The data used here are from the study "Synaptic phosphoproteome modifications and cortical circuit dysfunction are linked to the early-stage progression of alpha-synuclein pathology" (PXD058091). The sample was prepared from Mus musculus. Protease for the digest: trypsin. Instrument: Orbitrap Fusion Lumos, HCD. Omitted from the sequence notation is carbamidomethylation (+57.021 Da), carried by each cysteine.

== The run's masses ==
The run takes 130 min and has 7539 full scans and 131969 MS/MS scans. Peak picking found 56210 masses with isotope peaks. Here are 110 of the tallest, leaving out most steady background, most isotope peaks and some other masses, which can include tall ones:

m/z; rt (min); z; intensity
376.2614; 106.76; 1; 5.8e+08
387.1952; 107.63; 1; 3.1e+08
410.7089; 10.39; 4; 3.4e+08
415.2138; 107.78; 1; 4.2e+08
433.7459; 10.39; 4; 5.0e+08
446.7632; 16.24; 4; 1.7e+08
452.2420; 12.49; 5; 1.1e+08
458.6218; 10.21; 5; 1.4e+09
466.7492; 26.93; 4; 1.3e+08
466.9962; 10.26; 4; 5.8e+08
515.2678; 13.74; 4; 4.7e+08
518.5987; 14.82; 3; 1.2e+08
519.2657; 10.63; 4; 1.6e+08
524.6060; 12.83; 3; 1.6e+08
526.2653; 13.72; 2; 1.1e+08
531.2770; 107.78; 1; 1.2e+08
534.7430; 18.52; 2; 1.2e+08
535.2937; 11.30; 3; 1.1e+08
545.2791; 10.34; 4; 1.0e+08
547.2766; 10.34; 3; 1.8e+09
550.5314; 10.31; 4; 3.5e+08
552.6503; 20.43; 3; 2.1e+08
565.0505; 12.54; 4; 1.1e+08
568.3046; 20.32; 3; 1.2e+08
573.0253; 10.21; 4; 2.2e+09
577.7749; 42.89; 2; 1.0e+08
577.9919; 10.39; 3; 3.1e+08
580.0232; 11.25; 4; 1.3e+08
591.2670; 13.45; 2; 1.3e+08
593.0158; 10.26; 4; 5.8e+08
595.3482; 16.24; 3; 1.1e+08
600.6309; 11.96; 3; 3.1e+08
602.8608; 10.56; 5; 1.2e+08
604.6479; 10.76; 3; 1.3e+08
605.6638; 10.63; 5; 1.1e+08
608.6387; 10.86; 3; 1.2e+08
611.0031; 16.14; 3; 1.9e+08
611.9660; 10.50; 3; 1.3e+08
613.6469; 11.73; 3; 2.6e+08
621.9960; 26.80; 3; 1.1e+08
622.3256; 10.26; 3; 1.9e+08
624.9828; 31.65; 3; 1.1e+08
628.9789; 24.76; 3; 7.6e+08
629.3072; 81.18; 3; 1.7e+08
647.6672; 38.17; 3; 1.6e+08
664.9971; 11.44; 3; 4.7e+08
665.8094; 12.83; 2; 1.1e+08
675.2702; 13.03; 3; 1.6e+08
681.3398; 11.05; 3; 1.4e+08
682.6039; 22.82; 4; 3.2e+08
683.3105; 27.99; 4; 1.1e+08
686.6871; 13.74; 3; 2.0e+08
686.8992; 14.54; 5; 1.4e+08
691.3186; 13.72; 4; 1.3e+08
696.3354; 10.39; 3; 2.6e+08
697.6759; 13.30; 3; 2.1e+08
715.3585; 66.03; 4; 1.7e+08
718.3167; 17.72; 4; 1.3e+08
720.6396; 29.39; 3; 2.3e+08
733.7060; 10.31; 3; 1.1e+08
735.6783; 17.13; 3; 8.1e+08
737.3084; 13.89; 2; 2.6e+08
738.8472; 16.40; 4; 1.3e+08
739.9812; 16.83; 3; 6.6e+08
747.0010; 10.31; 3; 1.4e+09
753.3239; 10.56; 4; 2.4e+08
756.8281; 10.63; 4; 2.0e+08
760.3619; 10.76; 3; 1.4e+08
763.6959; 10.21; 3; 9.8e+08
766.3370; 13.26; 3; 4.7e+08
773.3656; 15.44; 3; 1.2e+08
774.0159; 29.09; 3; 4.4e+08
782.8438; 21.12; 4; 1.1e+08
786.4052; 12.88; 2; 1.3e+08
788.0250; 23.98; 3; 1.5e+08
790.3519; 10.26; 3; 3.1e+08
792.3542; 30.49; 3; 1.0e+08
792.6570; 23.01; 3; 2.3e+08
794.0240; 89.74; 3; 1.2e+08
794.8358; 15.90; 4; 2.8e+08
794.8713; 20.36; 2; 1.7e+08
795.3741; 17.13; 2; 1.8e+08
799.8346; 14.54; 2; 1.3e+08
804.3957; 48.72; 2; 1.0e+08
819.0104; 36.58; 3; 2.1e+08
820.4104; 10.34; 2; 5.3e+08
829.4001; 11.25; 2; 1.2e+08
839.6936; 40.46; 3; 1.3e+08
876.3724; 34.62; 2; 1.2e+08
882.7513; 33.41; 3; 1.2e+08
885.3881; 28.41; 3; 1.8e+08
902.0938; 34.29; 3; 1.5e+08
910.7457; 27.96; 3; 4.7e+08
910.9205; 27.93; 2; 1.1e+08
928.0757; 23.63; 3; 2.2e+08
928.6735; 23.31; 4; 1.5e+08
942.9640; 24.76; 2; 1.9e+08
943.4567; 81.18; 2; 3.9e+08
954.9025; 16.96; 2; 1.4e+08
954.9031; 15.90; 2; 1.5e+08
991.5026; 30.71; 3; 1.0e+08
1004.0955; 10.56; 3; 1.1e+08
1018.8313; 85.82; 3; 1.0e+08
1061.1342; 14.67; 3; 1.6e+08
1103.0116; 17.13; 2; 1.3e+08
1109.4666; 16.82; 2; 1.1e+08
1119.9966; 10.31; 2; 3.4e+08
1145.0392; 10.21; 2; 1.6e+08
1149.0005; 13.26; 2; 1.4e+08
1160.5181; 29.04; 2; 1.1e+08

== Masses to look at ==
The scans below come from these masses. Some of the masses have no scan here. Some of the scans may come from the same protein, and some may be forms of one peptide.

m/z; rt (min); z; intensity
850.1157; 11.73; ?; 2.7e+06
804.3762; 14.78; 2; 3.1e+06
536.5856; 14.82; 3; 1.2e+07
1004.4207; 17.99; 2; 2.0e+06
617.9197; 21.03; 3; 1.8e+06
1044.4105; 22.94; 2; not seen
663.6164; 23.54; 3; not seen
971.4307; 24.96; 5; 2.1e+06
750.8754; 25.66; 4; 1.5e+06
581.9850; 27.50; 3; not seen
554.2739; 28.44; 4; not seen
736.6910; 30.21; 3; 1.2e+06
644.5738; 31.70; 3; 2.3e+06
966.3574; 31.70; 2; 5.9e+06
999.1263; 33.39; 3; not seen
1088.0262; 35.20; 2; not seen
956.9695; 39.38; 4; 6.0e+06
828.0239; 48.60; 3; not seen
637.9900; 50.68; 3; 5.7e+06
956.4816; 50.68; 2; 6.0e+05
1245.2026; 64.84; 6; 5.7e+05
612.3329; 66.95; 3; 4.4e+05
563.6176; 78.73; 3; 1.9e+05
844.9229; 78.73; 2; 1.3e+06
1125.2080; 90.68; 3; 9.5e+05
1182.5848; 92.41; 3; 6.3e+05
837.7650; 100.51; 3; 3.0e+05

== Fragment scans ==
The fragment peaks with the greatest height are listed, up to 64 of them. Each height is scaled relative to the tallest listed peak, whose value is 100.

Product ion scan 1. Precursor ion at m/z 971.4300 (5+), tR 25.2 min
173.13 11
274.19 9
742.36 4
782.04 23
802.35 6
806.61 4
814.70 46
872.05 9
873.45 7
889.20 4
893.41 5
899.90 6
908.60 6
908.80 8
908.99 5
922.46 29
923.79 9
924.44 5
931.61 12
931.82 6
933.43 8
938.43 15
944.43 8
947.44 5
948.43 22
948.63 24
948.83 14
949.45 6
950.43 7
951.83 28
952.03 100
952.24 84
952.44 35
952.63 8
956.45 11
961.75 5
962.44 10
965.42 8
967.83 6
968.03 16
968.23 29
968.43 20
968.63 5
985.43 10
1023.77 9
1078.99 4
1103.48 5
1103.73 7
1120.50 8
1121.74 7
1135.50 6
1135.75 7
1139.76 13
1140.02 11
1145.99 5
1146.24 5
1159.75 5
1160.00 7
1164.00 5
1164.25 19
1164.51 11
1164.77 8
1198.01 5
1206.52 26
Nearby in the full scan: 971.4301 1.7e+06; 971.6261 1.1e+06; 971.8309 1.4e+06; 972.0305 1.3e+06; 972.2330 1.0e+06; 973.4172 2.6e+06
Candidate: unknown

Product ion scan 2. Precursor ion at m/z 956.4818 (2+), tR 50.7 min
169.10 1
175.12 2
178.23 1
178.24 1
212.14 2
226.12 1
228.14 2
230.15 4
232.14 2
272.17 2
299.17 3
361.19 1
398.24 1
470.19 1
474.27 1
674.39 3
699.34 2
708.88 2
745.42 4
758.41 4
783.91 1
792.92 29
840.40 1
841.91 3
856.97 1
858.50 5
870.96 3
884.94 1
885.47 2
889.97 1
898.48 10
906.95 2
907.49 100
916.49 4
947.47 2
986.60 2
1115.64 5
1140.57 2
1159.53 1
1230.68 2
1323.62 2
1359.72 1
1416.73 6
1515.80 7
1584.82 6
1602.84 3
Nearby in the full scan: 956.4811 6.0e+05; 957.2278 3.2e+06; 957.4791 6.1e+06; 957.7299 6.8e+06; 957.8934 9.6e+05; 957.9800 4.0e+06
Candidate: TKS[+79.9663]VGEDEKLASLLEGR
Est. probability: 99%
Protein: SH3 and multiple ankyrin repeat domains protein 3 (Shank3, Q4ACU6)
Assignments:
p-H3PO4^2+: 907.49
y15-H3PO4^2+: 792.92
y14: 1515.80
y13: 1416.73
y15-H3PO4: 1584.82
y10: 1115.64
y8: 858.50
b2: 230.15
y7: 745.42
y14^2+: 758.41
b3-H3PO4: 299.17
y6: 674.39
y15^2+: 841.91
y9: 986.60
y11: 1230.68
b2-H2O: 212.14
y2: 232.14
p-H2O^2+: 947.47
y1: 175.12
b7-H3PO4: 699.34
y13^2+: 708.88
y3: 361.19
y16-H3PO4^2+: 856.97
y12: 1359.72
y4: 474.27
b4-H3PO4: 398.24

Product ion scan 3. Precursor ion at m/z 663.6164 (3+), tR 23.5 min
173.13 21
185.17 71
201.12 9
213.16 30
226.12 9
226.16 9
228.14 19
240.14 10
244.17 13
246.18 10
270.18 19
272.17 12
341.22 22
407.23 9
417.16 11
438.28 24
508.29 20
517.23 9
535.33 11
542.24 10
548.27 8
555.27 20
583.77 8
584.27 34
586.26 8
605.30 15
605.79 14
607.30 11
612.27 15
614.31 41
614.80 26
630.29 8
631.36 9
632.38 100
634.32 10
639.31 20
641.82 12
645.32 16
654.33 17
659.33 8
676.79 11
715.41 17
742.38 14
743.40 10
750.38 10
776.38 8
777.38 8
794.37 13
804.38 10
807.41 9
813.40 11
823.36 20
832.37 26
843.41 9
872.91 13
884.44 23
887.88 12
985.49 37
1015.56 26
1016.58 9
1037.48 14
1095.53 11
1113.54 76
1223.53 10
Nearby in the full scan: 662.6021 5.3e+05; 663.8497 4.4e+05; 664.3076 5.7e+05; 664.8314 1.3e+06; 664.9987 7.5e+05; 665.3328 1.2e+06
Candidate: VQES[+79.9663]LEGEEMDEETKR
Est. probability: 90%
Protein: Zinc finger FYVE domain-containing protein 1 (Zfyve1, Q810J8)
Assignments:
y14-H3PO4^2+: 832.37
b2: 228.14
y5-NH3: 645.32
y10^2+: 612.27
y8: 1037.48
y11^2+: 676.79
y10: 1223.53
y6: 777.38

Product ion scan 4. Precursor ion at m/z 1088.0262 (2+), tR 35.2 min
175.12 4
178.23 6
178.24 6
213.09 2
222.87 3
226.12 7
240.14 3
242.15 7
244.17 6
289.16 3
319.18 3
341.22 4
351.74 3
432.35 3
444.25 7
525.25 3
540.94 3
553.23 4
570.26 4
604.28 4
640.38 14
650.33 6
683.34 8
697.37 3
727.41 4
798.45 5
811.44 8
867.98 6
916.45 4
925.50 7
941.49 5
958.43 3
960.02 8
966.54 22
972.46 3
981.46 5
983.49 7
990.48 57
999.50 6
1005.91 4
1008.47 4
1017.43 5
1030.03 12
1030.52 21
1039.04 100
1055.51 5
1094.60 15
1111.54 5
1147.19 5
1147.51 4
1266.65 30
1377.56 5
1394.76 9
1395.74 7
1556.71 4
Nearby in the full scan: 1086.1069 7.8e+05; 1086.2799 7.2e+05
Candidate: SAS[+79.9663]DINLKGDQPAASPGPTLR
Est. probability: 50%
Other candidates: S[+79.9663]ASDINLKGDQPAASPGPTLR (40%)
Too few site-determining ions to place the modification firmly.
Protein: SH3 and multiple ankyrin repeat domains protein 3 (Shank3, Q4ACU6)
Assignments for the leading candidate:
p-H3PO4^2+: 1039.04
y13: 1266.65
y10: 966.54
y11: 1094.60
y6: 640.38
y14: 1394.76
y19-H3PO4^2+: 960.02
b7-H3PO4: 683.34
y16^2+: 811.44
y18^2+: 925.50
int QP: 226.12
b10-H3PO4: 983.49
y17^2+: 867.98
b11-H3PO4: 1111.54
y8: 798.45
y7: 727.41
y1: 175.12
b6-H3PO4: 570.26
int INL: 341.22
int PAA: 240.14

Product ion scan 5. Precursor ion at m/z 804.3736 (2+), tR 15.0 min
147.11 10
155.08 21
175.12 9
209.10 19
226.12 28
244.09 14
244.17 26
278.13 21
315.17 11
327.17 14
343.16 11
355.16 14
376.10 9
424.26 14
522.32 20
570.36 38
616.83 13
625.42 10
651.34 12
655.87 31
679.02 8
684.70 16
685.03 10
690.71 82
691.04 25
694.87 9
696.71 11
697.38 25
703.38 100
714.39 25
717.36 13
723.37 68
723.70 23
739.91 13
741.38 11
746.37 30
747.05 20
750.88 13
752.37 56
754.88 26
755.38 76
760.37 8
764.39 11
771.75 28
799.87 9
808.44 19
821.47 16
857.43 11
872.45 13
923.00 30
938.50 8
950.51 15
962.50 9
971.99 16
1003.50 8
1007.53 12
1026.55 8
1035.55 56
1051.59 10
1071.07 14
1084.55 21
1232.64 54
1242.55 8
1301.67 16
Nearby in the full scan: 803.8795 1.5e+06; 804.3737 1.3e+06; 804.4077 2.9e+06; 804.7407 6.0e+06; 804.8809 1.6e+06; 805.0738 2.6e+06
Candidate: AHS[+79.9663]PQGEGEIPLHR
Est. probability: 99%
Protein: SH3 and multiple ankyrin repeat domains protein 3 (Shank3, Q4ACU6)
Assignments:
p-H3PO4^2+: 755.38
y11: 1232.64
b3-H3PO4: 278.13
y4: 522.32
b2: 209.10
y7: 821.47
y12-H3PO4: 1301.67
y8: 950.51
int GEG: 244.09
y11^2+: 616.83
y12-H3PO4^2+: 651.34
y9: 1007.53
b3: 376.10
y1: 175.12

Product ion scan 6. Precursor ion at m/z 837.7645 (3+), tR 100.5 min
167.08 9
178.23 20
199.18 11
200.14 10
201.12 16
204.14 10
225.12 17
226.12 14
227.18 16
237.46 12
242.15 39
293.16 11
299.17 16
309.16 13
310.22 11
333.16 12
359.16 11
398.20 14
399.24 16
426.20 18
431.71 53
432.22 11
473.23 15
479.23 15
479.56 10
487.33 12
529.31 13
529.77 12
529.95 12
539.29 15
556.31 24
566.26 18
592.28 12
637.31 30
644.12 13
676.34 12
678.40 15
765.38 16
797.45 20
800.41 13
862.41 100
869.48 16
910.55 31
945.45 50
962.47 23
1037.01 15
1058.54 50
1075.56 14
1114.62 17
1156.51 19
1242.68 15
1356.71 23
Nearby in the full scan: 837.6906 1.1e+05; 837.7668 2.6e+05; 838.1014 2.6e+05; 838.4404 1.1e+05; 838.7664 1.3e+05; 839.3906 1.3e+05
Candidate: IQGSGILQLFANLLT[+79.9663]PQASCTAK
Est. probability: 99%
Protein: Rap1 GTPase-GDP dissociation stimulator 1 (Rap1gds1, E9Q912)
Assignments:
y8: 862.41
y8^2+: 431.71
y9-H3PO4: 945.45
y10-H3PO4: 1058.54
b2: 242.15
b9: 910.55
y6: 637.31
b6: 556.31
y13-H3PO4: 1356.71
b8: 797.45
y10: 1156.51
y5: 566.26
b5-NH3: 426.20
b2-NH3: 225.12
y2-NH3: 201.12
int IL: 227.18
b3: 299.17
y9-H3PO4^2+: 473.23
b6-NH3: 539.29
y4: 479.23
b12: 1242.68
int PQ: 226.12
y10-H3PO4^2+: 529.77
int FAN: 333.16
int IL-CO: 199.18
y2-H2O: 200.14

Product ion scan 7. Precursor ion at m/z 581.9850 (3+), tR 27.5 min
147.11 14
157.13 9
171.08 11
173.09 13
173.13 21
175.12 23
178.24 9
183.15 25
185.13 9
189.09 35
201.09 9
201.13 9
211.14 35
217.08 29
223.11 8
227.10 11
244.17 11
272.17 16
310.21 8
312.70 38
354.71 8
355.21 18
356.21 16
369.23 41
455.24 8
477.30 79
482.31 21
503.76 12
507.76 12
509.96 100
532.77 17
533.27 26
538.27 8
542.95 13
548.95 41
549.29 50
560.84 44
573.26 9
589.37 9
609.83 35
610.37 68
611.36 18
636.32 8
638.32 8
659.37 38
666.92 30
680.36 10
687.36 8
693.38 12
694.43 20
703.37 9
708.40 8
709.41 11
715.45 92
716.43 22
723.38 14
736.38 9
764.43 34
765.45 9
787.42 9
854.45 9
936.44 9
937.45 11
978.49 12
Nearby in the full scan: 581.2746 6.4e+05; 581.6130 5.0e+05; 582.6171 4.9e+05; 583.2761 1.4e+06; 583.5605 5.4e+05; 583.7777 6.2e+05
Candidate: SEPLVSGIRT[+79.9663]PPVRR
Est. probability: 75%
Other candidates: SEPLVS[+79.9663]GIRTPPVRR (15%)
Too few site-determining ions to place the modification firmly.
Protein: Phosphatase and actin regulator 3 (Phactr3, Q8BYK5)
Assignments for the leading candidate:
y13^3+: 509.96
y13-H3PO4^2+: 715.45
y11-H3PO4^2+: 610.37
y10-H3PO4^2+: 560.84
y5^2+: 312.70
y11^2+: 659.37
y10^2+: 609.83
a2: 189.09
y13^2+: 764.43
y12-H3PO4^2+: 666.92
b2: 217.08
y1: 175.12
int PLV: 310.21

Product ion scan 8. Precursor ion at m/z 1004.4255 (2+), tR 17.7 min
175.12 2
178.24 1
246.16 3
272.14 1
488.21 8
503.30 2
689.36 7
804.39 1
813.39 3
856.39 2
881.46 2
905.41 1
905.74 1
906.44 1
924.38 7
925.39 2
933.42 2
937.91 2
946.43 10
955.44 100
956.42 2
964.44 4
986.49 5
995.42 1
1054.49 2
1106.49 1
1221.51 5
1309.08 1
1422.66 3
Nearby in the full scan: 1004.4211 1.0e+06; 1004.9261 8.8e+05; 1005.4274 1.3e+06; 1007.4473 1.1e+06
Candidate: RDTDAYSDLS[+79.9663]DGEKEAR
Est. probability: 98%
Protein: Protein FAM131B (Fam131b, Q3TY60)
Assignments:
p-H3PO4^2+: 955.44
b4: 488.21
y6: 689.36
b8: 924.38
y9-H3PO4: 986.49
b11-H3PO4: 1221.51
y13-H3PO4: 1422.66
y2: 246.16
y4: 503.30
y1: 175.12
b10-H3PO4: 1106.49
p-H2O^2+: 995.42
b2: 272.14
y7: 804.39

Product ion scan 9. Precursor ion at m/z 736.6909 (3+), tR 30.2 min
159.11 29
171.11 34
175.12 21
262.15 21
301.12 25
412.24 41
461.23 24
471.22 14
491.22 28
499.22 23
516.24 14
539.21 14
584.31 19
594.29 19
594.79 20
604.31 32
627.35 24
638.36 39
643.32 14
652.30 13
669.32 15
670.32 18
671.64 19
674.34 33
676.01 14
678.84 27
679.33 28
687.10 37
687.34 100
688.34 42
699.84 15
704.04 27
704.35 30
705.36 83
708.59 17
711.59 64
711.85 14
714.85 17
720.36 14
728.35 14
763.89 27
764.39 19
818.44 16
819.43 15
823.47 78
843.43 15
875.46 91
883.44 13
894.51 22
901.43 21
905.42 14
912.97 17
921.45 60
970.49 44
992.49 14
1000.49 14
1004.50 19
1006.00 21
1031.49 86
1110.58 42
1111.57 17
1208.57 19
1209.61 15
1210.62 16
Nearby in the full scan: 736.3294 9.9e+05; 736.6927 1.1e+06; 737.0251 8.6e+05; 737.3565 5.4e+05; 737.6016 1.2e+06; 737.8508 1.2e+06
Candidate: VADGQISTEVSEAPVAS[+79.9663]DKPK
Est. probability: 99%
Protein: Sodium- and chloride-dependent GABA transporter 1 (Slc6a1, P31648)
Assignments:
b20^2+: 1031.49
y8-H3PO4: 823.47
y8: 921.45
y19-H3PO4^2+: 970.49
y11-H3PO4: 1110.58
y8-H3PO4^2+: 412.24
b2: 171.11
y15-H3PO4^2+: 763.89
p-H3PO4^3+: 704.04
int DGQ: 301.12
y6-H3PO4: 627.35
y8^2+: 461.23
y9-H3PO4: 894.51
y20-H3PO4^2+: 1006.00
b9: 901.43
y11: 1208.57
b6: 584.31
y18-H3PO4^2+: 912.97
y9: 992.49
b5: 471.22
b10: 1000.49

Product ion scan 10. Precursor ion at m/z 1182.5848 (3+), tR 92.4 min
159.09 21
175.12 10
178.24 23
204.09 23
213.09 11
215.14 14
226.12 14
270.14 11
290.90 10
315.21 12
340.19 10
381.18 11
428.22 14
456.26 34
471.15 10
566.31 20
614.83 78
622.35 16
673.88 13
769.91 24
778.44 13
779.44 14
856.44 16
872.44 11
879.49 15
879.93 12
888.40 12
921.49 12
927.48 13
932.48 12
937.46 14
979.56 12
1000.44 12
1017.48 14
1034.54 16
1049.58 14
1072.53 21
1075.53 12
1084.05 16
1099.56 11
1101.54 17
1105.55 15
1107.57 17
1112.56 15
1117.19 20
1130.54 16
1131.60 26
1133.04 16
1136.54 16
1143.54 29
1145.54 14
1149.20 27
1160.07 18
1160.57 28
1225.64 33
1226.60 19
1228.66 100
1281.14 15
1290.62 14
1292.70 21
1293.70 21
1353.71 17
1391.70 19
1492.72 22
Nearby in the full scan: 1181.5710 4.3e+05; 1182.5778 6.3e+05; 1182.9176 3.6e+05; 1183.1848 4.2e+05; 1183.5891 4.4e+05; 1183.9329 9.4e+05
Candidate: unidentified

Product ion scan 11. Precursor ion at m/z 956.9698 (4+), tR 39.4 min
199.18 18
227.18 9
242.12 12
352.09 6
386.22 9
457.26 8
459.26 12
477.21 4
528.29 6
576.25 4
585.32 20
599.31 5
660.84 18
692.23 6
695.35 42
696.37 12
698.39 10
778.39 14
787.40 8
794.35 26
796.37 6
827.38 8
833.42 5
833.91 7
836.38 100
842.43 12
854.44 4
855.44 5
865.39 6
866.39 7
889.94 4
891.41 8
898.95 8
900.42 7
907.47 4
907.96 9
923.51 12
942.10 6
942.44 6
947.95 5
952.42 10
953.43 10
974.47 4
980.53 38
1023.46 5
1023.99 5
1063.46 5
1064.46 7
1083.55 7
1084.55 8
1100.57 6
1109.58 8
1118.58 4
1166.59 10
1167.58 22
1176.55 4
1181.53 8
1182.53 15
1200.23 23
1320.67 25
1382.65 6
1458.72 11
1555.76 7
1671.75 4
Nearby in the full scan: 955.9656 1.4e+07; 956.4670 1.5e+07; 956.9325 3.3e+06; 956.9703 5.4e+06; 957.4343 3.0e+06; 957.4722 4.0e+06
Candidate: LIAASSRPNQAGSEGQLVLSS[+79.9663]SQSEESDLGEEGKKR
Est. probability: 15%
Other candidates: LIAASSRPNQAGSEGQLVLSSS[+79.9663]QSEESDLGEEGKKR (15%); LIAASSRPNQAGSEGQLVLSSSQS[+79.9663]EESDLGEEGKKR (10%); LIAASSRPNQAGSEGQLVLS[+79.9663]SSQSEESDLGEEGKKR (10%)
Too few site-determining ions to place the modification firmly.
Protein: DCC-interacting protein 13-alpha (Appl1, Q8K3H0), if the peptide is right
Assignments for the leading candidate:
y34^3+: 1200.23
a2: 199.18
b2: 227.18
b31-H3PO4^2+: 1555.76
y10-H2O: 1100.57
y18^2+: 1023.46
y19-H3PO4^2+: 1023.99
y10: 1118.58
y18-H3PO4^2+: 974.47
y33^3+: 1176.55

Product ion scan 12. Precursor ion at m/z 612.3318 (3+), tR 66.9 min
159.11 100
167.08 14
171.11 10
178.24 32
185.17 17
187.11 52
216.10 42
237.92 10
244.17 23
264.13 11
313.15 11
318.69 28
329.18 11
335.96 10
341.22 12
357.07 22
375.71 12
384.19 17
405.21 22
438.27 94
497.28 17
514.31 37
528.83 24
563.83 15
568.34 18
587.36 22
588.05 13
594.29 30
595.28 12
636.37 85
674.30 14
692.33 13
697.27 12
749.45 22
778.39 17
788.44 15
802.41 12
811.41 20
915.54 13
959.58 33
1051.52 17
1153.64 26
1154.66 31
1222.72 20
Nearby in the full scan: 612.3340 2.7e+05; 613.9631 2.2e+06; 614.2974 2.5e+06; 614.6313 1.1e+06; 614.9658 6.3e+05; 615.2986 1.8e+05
Candidate: SVSQLPS[+79.9663]PPLLPTPPPK
Est. probability: 70%
Other candidates: SVS[+79.9663]QLPSPPLLPTPPPK (25%)
Too few site-determining ions to place the modification firmly.
Protein: Phosphatase and actin regulator 3 (Phactr3, Q8BYK5)
Assignments for the leading candidate:
a2: 159.11
y4: 438.27
y6: 636.37
b2: 187.11
int SQ: 216.10
y9: 959.58
y6^2+: 318.69
y10^2+: 528.83
y2: 244.17
y7: 749.45
y12-H3PO4: 1222.72
b5-H2O: 497.28
b4-H2O: 384.19
y3: 341.22
y3^2+: 171.11

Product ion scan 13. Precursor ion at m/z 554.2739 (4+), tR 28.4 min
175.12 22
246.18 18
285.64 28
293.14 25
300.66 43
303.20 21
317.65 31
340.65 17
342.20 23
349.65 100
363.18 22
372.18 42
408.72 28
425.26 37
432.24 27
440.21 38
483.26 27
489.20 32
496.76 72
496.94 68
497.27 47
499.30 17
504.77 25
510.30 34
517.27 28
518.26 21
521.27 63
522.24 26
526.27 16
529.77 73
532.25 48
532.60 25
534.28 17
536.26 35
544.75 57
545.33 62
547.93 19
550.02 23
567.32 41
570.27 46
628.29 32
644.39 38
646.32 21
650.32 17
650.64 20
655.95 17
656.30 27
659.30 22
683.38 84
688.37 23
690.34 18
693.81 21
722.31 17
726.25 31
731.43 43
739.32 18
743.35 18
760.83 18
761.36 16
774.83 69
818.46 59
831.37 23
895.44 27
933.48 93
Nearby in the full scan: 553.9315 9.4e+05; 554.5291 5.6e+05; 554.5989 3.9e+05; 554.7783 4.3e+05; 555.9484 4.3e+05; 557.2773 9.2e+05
Candidate: ARS[+79.9663]SEDLGPRPACALQHLR
Est. probability: 50%
Other candidates: ARSS[+79.9663]EDLGPRPACALQHLR (50%)
Too few site-determining ions to place the modification firmly.
Protein: SH2B adapter protein 3 (Sh2b3, O09039)
Assignments for the leading candidate:
p-H3PO4^4+: 529.77
b14^2+: 774.83
y13^3+: 496.94
y3: 425.26
p-NH3^4+: 550.02
y12^2+: 688.37
b15^2+: 831.37
b12^2+: 659.30
y1: 175.12
b13^2+: 739.32
b10-H3PO4^2+: 526.27

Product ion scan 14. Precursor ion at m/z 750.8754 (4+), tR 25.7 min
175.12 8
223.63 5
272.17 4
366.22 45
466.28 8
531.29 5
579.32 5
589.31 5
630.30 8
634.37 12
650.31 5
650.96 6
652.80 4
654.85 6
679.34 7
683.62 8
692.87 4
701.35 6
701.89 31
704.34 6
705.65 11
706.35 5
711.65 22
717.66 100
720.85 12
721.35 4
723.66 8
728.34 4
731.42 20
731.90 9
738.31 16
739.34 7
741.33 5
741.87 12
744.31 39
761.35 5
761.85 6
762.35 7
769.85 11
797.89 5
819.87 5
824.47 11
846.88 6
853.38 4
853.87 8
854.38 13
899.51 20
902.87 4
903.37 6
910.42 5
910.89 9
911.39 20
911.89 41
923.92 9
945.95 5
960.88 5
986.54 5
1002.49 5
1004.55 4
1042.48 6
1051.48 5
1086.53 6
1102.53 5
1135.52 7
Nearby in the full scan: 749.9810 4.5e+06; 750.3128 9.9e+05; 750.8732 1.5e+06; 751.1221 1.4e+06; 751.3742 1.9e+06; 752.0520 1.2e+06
Candidate: GGHNKIS[+79.9663]PSGPGGSGPAPGPGPASPAPPAPPPR
Est. probability: 70%
Other candidates: GGHNKISPS[+79.9663]GPGGSGPAPGPGPASPAPPAPPPR (10%); GGHNKISPSGPGGS[+79.9663]GPAPGPGPASPAPPAPPPR (10%)
Too few site-determining ions to place the modification firmly.
Protein: SH3 and multiple ankyrin repeat domains protein 3 (Shank3, Q4ACU6)
Assignments for the leading candidate:
y7^2+: 366.22
y9: 899.51
y7: 731.42
y6: 634.37
b17-H3PO4^2+: 720.85
b17^2+: 769.85
b21^2+: 923.92
y16^2+: 731.90
y4: 466.28
y1: 175.12
b26^2+: 1135.52
b24-H2O^2+: 1042.48
y14^2+: 654.85
b26-H3PO4^2+: 1086.53
b19^2+: 846.88
b19-H3PO4^2+: 797.89
b24^2+: 1051.48
y10: 986.54
int PAPPAP: 531.29
b24-H3PO4^2+: 1002.49
y2: 272.17
b8-H2O: 853.38

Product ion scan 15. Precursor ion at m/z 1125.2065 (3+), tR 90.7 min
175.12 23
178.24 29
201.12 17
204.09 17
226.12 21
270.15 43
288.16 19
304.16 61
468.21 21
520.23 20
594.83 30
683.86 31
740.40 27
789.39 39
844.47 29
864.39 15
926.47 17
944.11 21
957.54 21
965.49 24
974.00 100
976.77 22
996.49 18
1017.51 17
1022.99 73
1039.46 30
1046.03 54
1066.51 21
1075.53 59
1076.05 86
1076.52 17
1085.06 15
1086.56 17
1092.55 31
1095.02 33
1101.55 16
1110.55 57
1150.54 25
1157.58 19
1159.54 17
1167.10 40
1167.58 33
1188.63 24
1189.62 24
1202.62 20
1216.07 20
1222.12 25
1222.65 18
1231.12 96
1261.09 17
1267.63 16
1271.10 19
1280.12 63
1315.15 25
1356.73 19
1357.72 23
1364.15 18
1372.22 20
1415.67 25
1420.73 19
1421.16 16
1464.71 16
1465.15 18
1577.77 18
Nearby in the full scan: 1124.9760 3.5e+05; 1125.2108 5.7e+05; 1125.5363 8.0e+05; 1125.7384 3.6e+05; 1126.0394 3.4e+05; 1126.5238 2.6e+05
Candidate: STVFLS[+79.9663]VGAIEGSPPSADLPSLQPSRS[+79.9663]IDER via the M+1 peak
Est. probability: 55%
Other candidates: STVFLS[+79.9663]VGAIEGSPPSADLPSLQPS[+79.9663]RSIDER via the M+1 peak (35%)
Too few site-determining ions to place the modification firmly.
Protein: SH3 and multiple ankyrin repeat domains protein 3 (Shank3, Q4ACU6)
Assignments for the leading candidate:
y18-H3PO4^2+: 974.00
y24-H3PO4^2+: 1231.12
y18^2+: 1022.99
y24^2+: 1280.12
y2: 304.16
y21-H3PO4^2+: 1110.55
y20-H3PO4^2+: 1046.03
b3-H2O: 270.15
y22-H3PO4^2+: 1167.10
y13^2+: 789.39
y20^2+: 1095.02
y12-H3PO4^2+: 683.86
y8: 1039.46
b9-H3PO4: 844.47
y13-H3PO4^2+: 740.40
y21-H2O^2+: 1150.54
y1: 175.12
int PPSAD: 468.21
int QP: 226.12
y19^2+: 1066.51
b10-H3PO4: 957.54
y8^2+: 520.23
y22^2+: 1216.07
y23-H3PO4^2+: 1202.62
b3: 288.16
y24-H2O^2+: 1271.10
y13: 1577.77
y26-H3PO4^2+: 1364.15
y19-H3PO4^2+: 1017.51
int TV: 201.12
y21^2+: 1159.54
b27^2+: 1421.16

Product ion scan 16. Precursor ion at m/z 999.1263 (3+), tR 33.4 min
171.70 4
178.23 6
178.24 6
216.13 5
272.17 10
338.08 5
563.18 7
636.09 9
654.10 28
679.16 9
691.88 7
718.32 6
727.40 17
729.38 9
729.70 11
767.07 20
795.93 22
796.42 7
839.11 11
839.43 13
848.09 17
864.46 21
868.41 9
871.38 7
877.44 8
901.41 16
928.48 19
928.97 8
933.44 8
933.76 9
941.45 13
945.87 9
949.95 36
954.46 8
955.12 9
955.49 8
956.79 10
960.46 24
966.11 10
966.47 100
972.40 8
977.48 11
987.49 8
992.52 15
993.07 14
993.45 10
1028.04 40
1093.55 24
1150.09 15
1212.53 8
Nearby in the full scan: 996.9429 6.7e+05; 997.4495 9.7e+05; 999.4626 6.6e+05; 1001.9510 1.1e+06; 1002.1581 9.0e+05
Candidate: [-17.0265]-QSS[+79.9663]DSELMAQQHHAASTGLASAAGPARPR
Est. probability: 35%
Other candidates: [-17.0265]-QS[+79.9663]SDSELMAQQHHAASTGLASAAGPARPR (35%); [-17.0265]-QSSDS[+79.9663]ELMAQQHHAASTGLASAAGPARPR (20%)
Too few site-determining ions to place the modification firmly.
Protein: SH3 and multiple ankyrin repeat domains protein 3 (Shank3, Q4ACU6)
Assignments for the leading candidate:
p-H3PO4^3+: 966.47
y21^2+: 1028.04
y22^2+: 1093.55
y17^2+: 795.93
y18^2+: 864.46
y19^2+: 928.48
y16^2+: 727.40
y20^2+: 992.52
y23^2+: 1150.09
y2: 272.17
p-NH3^3+: 993.45
b6-H2O: 679.16
y15^2+: 691.88
a3: 338.08

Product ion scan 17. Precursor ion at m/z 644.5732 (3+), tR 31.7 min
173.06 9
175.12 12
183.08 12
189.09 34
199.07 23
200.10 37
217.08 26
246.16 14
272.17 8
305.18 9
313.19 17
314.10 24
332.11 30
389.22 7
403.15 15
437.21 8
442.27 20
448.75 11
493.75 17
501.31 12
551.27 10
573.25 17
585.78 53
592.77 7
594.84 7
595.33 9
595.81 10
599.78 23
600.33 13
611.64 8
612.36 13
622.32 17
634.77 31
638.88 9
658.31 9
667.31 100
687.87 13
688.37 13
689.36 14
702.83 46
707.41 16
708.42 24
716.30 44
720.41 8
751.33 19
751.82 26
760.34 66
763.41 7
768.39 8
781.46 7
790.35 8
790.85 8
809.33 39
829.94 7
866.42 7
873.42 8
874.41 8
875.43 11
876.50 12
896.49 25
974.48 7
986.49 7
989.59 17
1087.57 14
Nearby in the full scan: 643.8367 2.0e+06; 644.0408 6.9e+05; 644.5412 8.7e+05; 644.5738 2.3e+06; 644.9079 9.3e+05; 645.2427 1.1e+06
Relative to scan 8, this peptide measures about 76.14 Da lighter. Shared peaks include that scan's y1, y2 and y6.
Candidate: DTDAYS[+79.9663]DLS[+79.9663]DGEKEAR
Est. probability: 98%
Protein: Protein FAM131B (Fam131b, Q3TY60)
Assignments:
y12-H3PO4^2+: 716.30
y14-H3PO4^2+: 809.33
a2: 189.09
y11-H3PO4^2+: 634.77
b3: 332.11
b2: 217.08
y13-H3PO4^2+: 751.82
b3-H2O: 314.10
b2-H2O: 199.07
y9-H3PO4^2+: 493.75
b4: 403.15
y2: 246.16
y6: 689.36
y1: 175.12
y10-H3PO4^2+: 551.27
y8-H3PO4 isotope: 874.41
y8-H3PO4^2+: 437.21
y8-H3PO4: 873.42
y9-H3PO4: 986.49

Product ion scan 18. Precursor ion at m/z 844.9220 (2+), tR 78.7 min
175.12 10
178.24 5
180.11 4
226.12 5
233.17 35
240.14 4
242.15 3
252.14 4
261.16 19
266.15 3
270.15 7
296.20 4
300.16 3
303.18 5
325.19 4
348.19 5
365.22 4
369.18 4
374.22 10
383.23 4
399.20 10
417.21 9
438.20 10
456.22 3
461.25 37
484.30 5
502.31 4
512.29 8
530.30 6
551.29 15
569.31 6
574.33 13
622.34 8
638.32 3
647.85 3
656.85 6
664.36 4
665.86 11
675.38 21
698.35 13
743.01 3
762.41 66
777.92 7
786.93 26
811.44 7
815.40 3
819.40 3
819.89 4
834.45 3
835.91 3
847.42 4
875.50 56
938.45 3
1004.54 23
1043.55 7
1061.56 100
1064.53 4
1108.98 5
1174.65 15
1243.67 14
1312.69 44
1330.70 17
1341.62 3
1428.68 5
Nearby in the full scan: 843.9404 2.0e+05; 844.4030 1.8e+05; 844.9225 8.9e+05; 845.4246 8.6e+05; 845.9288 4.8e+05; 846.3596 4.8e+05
Candidate: LFSS[+79.9663]LGELSTISAQR
Est. probability: 99%
Protein: SH3 and multiple ankyrin repeat domains protein 3 (Shank3, Q4ACU6)
Assignments:
y10: 1061.56
y7: 762.41
y8: 875.50
y4: 461.25
a2: 233.17
y9: 1004.54
y6: 675.38
b2: 261.16
y13-H3PO4: 1330.70
y11: 1174.65
y12-H3PO4: 1243.67
y5: 574.33
y13-H3PO4^2+: 665.86
y3: 374.22
y1: 175.12
b4-H3PO4: 417.21
y12-H3PO4^2+: 622.34
y10-H2O: 1043.55
b5-H3PO4: 530.30
y2: 303.18
b3: 348.19
y13: 1428.68
int LGE: 300.16
p-H2O^2+: 835.91

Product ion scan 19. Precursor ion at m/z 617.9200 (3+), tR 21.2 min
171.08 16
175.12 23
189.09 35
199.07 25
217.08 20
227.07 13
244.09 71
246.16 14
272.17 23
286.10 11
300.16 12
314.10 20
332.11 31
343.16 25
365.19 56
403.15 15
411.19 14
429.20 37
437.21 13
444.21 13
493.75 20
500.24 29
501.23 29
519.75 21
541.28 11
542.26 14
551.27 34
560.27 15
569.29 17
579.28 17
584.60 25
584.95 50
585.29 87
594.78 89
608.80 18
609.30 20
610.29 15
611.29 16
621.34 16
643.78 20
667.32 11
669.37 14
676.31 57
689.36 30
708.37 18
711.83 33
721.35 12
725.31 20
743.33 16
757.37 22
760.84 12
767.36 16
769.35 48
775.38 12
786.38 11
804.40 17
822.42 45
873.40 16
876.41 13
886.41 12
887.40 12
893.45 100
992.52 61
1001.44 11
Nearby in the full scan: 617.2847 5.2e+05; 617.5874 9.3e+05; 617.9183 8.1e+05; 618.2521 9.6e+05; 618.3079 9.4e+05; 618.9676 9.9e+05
Against scan 17, the neutral mass is about 79.96 Da lighter. Shared peaks include scan 17's b2, b3, b4, y1, y2 and y6.
Candidate: DTDAYSDLS[+79.9663]DGEKEAR
Est. probability: 99%
Protein: Protein FAM131B (Fam131b, Q3TY60)
Assignments:
y11-H3PO4^2+: 594.78
y12-H3PO4^2+: 676.31
y14-H3PO4^2+: 769.35
a2: 189.09
y10-H3PO4^2+: 551.27
y13-H3PO4^2+: 711.83
b3: 332.11
y6: 689.36
b2-H2O: 199.07
y1: 175.12
y9-H3PO4^2+: 493.75
b3-H2O: 314.10
b2: 217.08
y11^2+: 643.78
y12^2+: 725.31
y7: 804.40
y8-H3PO4: 873.40
b4: 403.15
y2: 246.16
y8-H3PO4^2+: 437.21
int GEKE: 444.21
y7-H2O: 786.38

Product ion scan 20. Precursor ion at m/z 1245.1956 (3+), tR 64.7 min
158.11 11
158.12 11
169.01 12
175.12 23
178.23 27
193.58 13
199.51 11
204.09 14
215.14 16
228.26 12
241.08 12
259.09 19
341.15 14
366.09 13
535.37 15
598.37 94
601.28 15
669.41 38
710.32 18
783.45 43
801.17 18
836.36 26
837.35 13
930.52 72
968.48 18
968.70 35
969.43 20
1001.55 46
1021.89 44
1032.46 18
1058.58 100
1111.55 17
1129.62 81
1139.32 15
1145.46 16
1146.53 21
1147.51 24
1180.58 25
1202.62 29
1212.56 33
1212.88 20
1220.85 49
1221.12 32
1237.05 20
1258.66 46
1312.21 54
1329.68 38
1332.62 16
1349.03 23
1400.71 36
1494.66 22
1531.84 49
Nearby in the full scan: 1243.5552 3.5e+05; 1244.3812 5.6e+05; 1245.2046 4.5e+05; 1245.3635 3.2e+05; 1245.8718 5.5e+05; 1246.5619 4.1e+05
Candidate: GVNFAEEPM[+15.9949]RS[+79.9663]DSEN[+0.9840]GEEEEAAEAGAFNAPVINR
Est. probability: 70%
Other candidates: GVN[+0.9840]FAEEPM[+15.9949]RS[+79.9663]DSENGEEEEAAEAGAFNAPVINR (10%)
Protein: cAMP-dependent protein kinase type II-beta regulatory subunit (Prkar2b, P31324), if the peptide is right
Assignments for the leading candidate:
y10: 1058.58
y5: 598.37
y11: 1129.62
y8: 930.52
y12: 1258.66
y9: 1001.55
y7: 783.45
y6: 669.41
y13: 1329.68
y14: 1400.71
b10: 1147.51
y1: 175.12
int EE: 259.09
int EE-H2O: 241.08

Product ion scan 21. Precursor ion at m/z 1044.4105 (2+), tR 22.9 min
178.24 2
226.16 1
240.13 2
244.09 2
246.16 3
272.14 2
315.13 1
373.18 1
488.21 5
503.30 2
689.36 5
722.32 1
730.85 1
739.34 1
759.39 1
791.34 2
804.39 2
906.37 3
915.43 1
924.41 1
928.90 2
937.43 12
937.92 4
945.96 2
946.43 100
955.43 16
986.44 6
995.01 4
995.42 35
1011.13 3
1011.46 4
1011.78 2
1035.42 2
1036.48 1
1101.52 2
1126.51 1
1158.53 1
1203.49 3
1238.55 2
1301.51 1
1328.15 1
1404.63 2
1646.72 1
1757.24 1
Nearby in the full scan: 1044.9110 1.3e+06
Against scan 8, this peptide measures about 79.97 Da heavier. Recurring here: that scan's b2, b4, y2, y4, y6 and y7.
Candidate: RDTDAYS[+79.9663]DLS[+79.9663]DGEKEAR
Est. probability: 99%
Protein: Protein FAM131B (Fam131b, Q3TY60)
Assignments:
p-H3PO4^2+: 995.42
y6: 689.36
b4: 488.21
y2: 246.16
b8-H3PO4: 906.37
p-H2O^2+: 1035.42
y4: 503.30
y10-H3PO4: 1101.52
b2: 272.14
y7: 804.39
b7-H3PO4: 791.34
b6: 722.32
b3: 373.18

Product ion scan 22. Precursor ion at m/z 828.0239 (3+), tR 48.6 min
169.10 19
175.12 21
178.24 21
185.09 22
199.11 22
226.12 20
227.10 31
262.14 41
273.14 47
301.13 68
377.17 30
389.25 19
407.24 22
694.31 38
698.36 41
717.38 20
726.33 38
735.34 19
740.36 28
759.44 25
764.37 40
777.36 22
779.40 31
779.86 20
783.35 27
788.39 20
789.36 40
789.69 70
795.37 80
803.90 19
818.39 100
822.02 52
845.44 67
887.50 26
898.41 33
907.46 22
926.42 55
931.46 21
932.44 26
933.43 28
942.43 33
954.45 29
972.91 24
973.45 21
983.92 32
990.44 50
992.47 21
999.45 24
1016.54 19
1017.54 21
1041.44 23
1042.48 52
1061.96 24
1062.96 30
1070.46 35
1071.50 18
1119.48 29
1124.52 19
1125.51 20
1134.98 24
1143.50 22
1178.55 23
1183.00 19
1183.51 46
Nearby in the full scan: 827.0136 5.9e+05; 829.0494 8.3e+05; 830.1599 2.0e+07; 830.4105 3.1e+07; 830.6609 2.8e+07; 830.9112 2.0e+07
Candidate: HYTVGS[+79.9663]YDSLTSHSDYVIDDK
Est. probability: 60%
Other candidates: HYT[+79.9663]VGSYDSLTSHSDYVIDDK (15%); HYTVGSY[+79.9663]DSLTSHSDYVIDDK (5%); HYTVGSYDS[+79.9663]LTSHSDYVIDDK (5%)
Too few site-determining ions to place the modification firmly.
Protein: SH3 and multiple ankyrin repeat domains protein 3 (Shank3, Q4ACU6)
Assignments for the leading candidate:
p-H3PO4^3+: 795.37
b2: 301.13
y19-H3PO4^2+: 1042.48
p-H2O^3+: 822.02
a2: 273.14
y2: 262.14
y14-NH3^2+: 789.36
y18^3+: 694.31
y17-H3PO4^2+: 942.43
y3: 377.17
b20-H3PO4^2+: 1119.48
y8: 954.45
y13^2+: 740.36
y10: 1178.55

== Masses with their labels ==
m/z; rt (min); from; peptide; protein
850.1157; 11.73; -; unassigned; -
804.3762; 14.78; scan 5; AHS[+79.9663]PQGEGEIPLHR; Shank3
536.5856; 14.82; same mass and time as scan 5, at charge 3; AHS[+79.9663]PQGEGEIPLHR; Shank3
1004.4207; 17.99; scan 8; RDTDAYSDLS[+79.9663]DGEKEAR; Fam131b
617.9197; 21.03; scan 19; DTDAYSDLS[+79.9663]DGEKEAR; Fam131b
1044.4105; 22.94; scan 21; RDTDAYS[+79.9663]DLS[+79.9663]DGEKEAR; Fam131b
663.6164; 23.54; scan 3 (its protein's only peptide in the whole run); VQES[+79.9663]LEGEEMDEETKR; Zfyve1 (rests on one peptide)
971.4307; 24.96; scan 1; unassigned; -
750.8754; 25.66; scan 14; GGHNKIS[+79.9663]PSGPGGSGPAPGPGPASPAPPAPPPR (site uncertain); Shank3
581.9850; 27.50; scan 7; SEPLVSGIRT[+79.9663]PPVRR (site uncertain); Phactr3
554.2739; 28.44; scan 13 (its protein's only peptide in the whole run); ARS[+79.9663]SEDLGPRPACALQHLR (site uncertain); Sh2b3 (rests on one peptide)
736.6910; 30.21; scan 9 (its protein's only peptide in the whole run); VADGQISTEVSEAPVAS[+79.9663]DKPK; Slc6a1 (rests on one peptide)
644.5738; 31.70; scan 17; DTDAYS[+79.9663]DLS[+79.9663]DGEKEAR; Fam131b
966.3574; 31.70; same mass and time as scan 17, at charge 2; DTDAYS[+79.9663]DLS[+79.9663]DGEKEAR; Fam131b
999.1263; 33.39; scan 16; [-17.0265]-QSS[+79.9663]DSELMAQQHHAASTGLASAAGPARPR (site uncertain); Shank3
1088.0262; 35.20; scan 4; SAS[+79.9663]DINLKGDQPAASPGPTLR (site uncertain); Shank3
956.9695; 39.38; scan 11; LIAASSRPNQAGSEGQLVLSS[+79.9663]SQSEESDLGEEGKKR (only a guess); Appl1, if the peptide is right
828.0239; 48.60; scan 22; HYTVGS[+79.9663]YDSLTSHSDYVIDDK (site uncertain); Shank3
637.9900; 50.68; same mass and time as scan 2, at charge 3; TKS[+79.9663]VGEDEKLASLLEGR; Shank3
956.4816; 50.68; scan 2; TKS[+79.9663]VGEDEKLASLLEGR; Shank3
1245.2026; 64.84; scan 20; GVNFAEEPM[+15.9949]RS[+79.9663]DSEN[+0.9840]GEEEEAAEAGAFNAPVINR (uncertain); Prkar2b, if the peptide is right
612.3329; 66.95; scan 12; SVSQLPS[+79.9663]PPLLPTPPPK (site uncertain); Phactr3
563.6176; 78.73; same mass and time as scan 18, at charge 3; LFSS[+79.9663]LGELSTISAQR; Shank3
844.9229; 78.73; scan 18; LFSS[+79.9663]LGELSTISAQR; Shank3
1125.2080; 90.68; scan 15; STVFLS[+79.9663]VGAIEGSPPSADLPSLQPSRS[+79.9663]IDER via the M+1 peak (site uncertain); Shank3
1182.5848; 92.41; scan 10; unassigned; -
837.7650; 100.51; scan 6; IQGSGILQLFANLLT[+79.9663]PQASCTAK; Rap1gds1

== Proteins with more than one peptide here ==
- Scans 2, 4, 5, 14, 15, 16, 18 and 22: 8 peptides of SH3 and multiple ankyrin repeat domains protein 3 (Shank3, Q4ACU6). These scans cover residues 373-393, 428-460, 480-493, 549-569, 779-795, 1027-1057, 1436-1464 and 1536-1550 of its 1730 residues.
- Scans 7 and 12: 2 peptides of Phosphatase and actin regulator 3 (Phactr3, Q8BYK5). These scans cover residues 49-63 and 223-239 of its 558 residues.
- Scans 8, 17, 19 and 21: 2 peptides of Protein FAM131B (Fam131b, Q3TY60). These scans cover residues 108-124 of its 332 residues.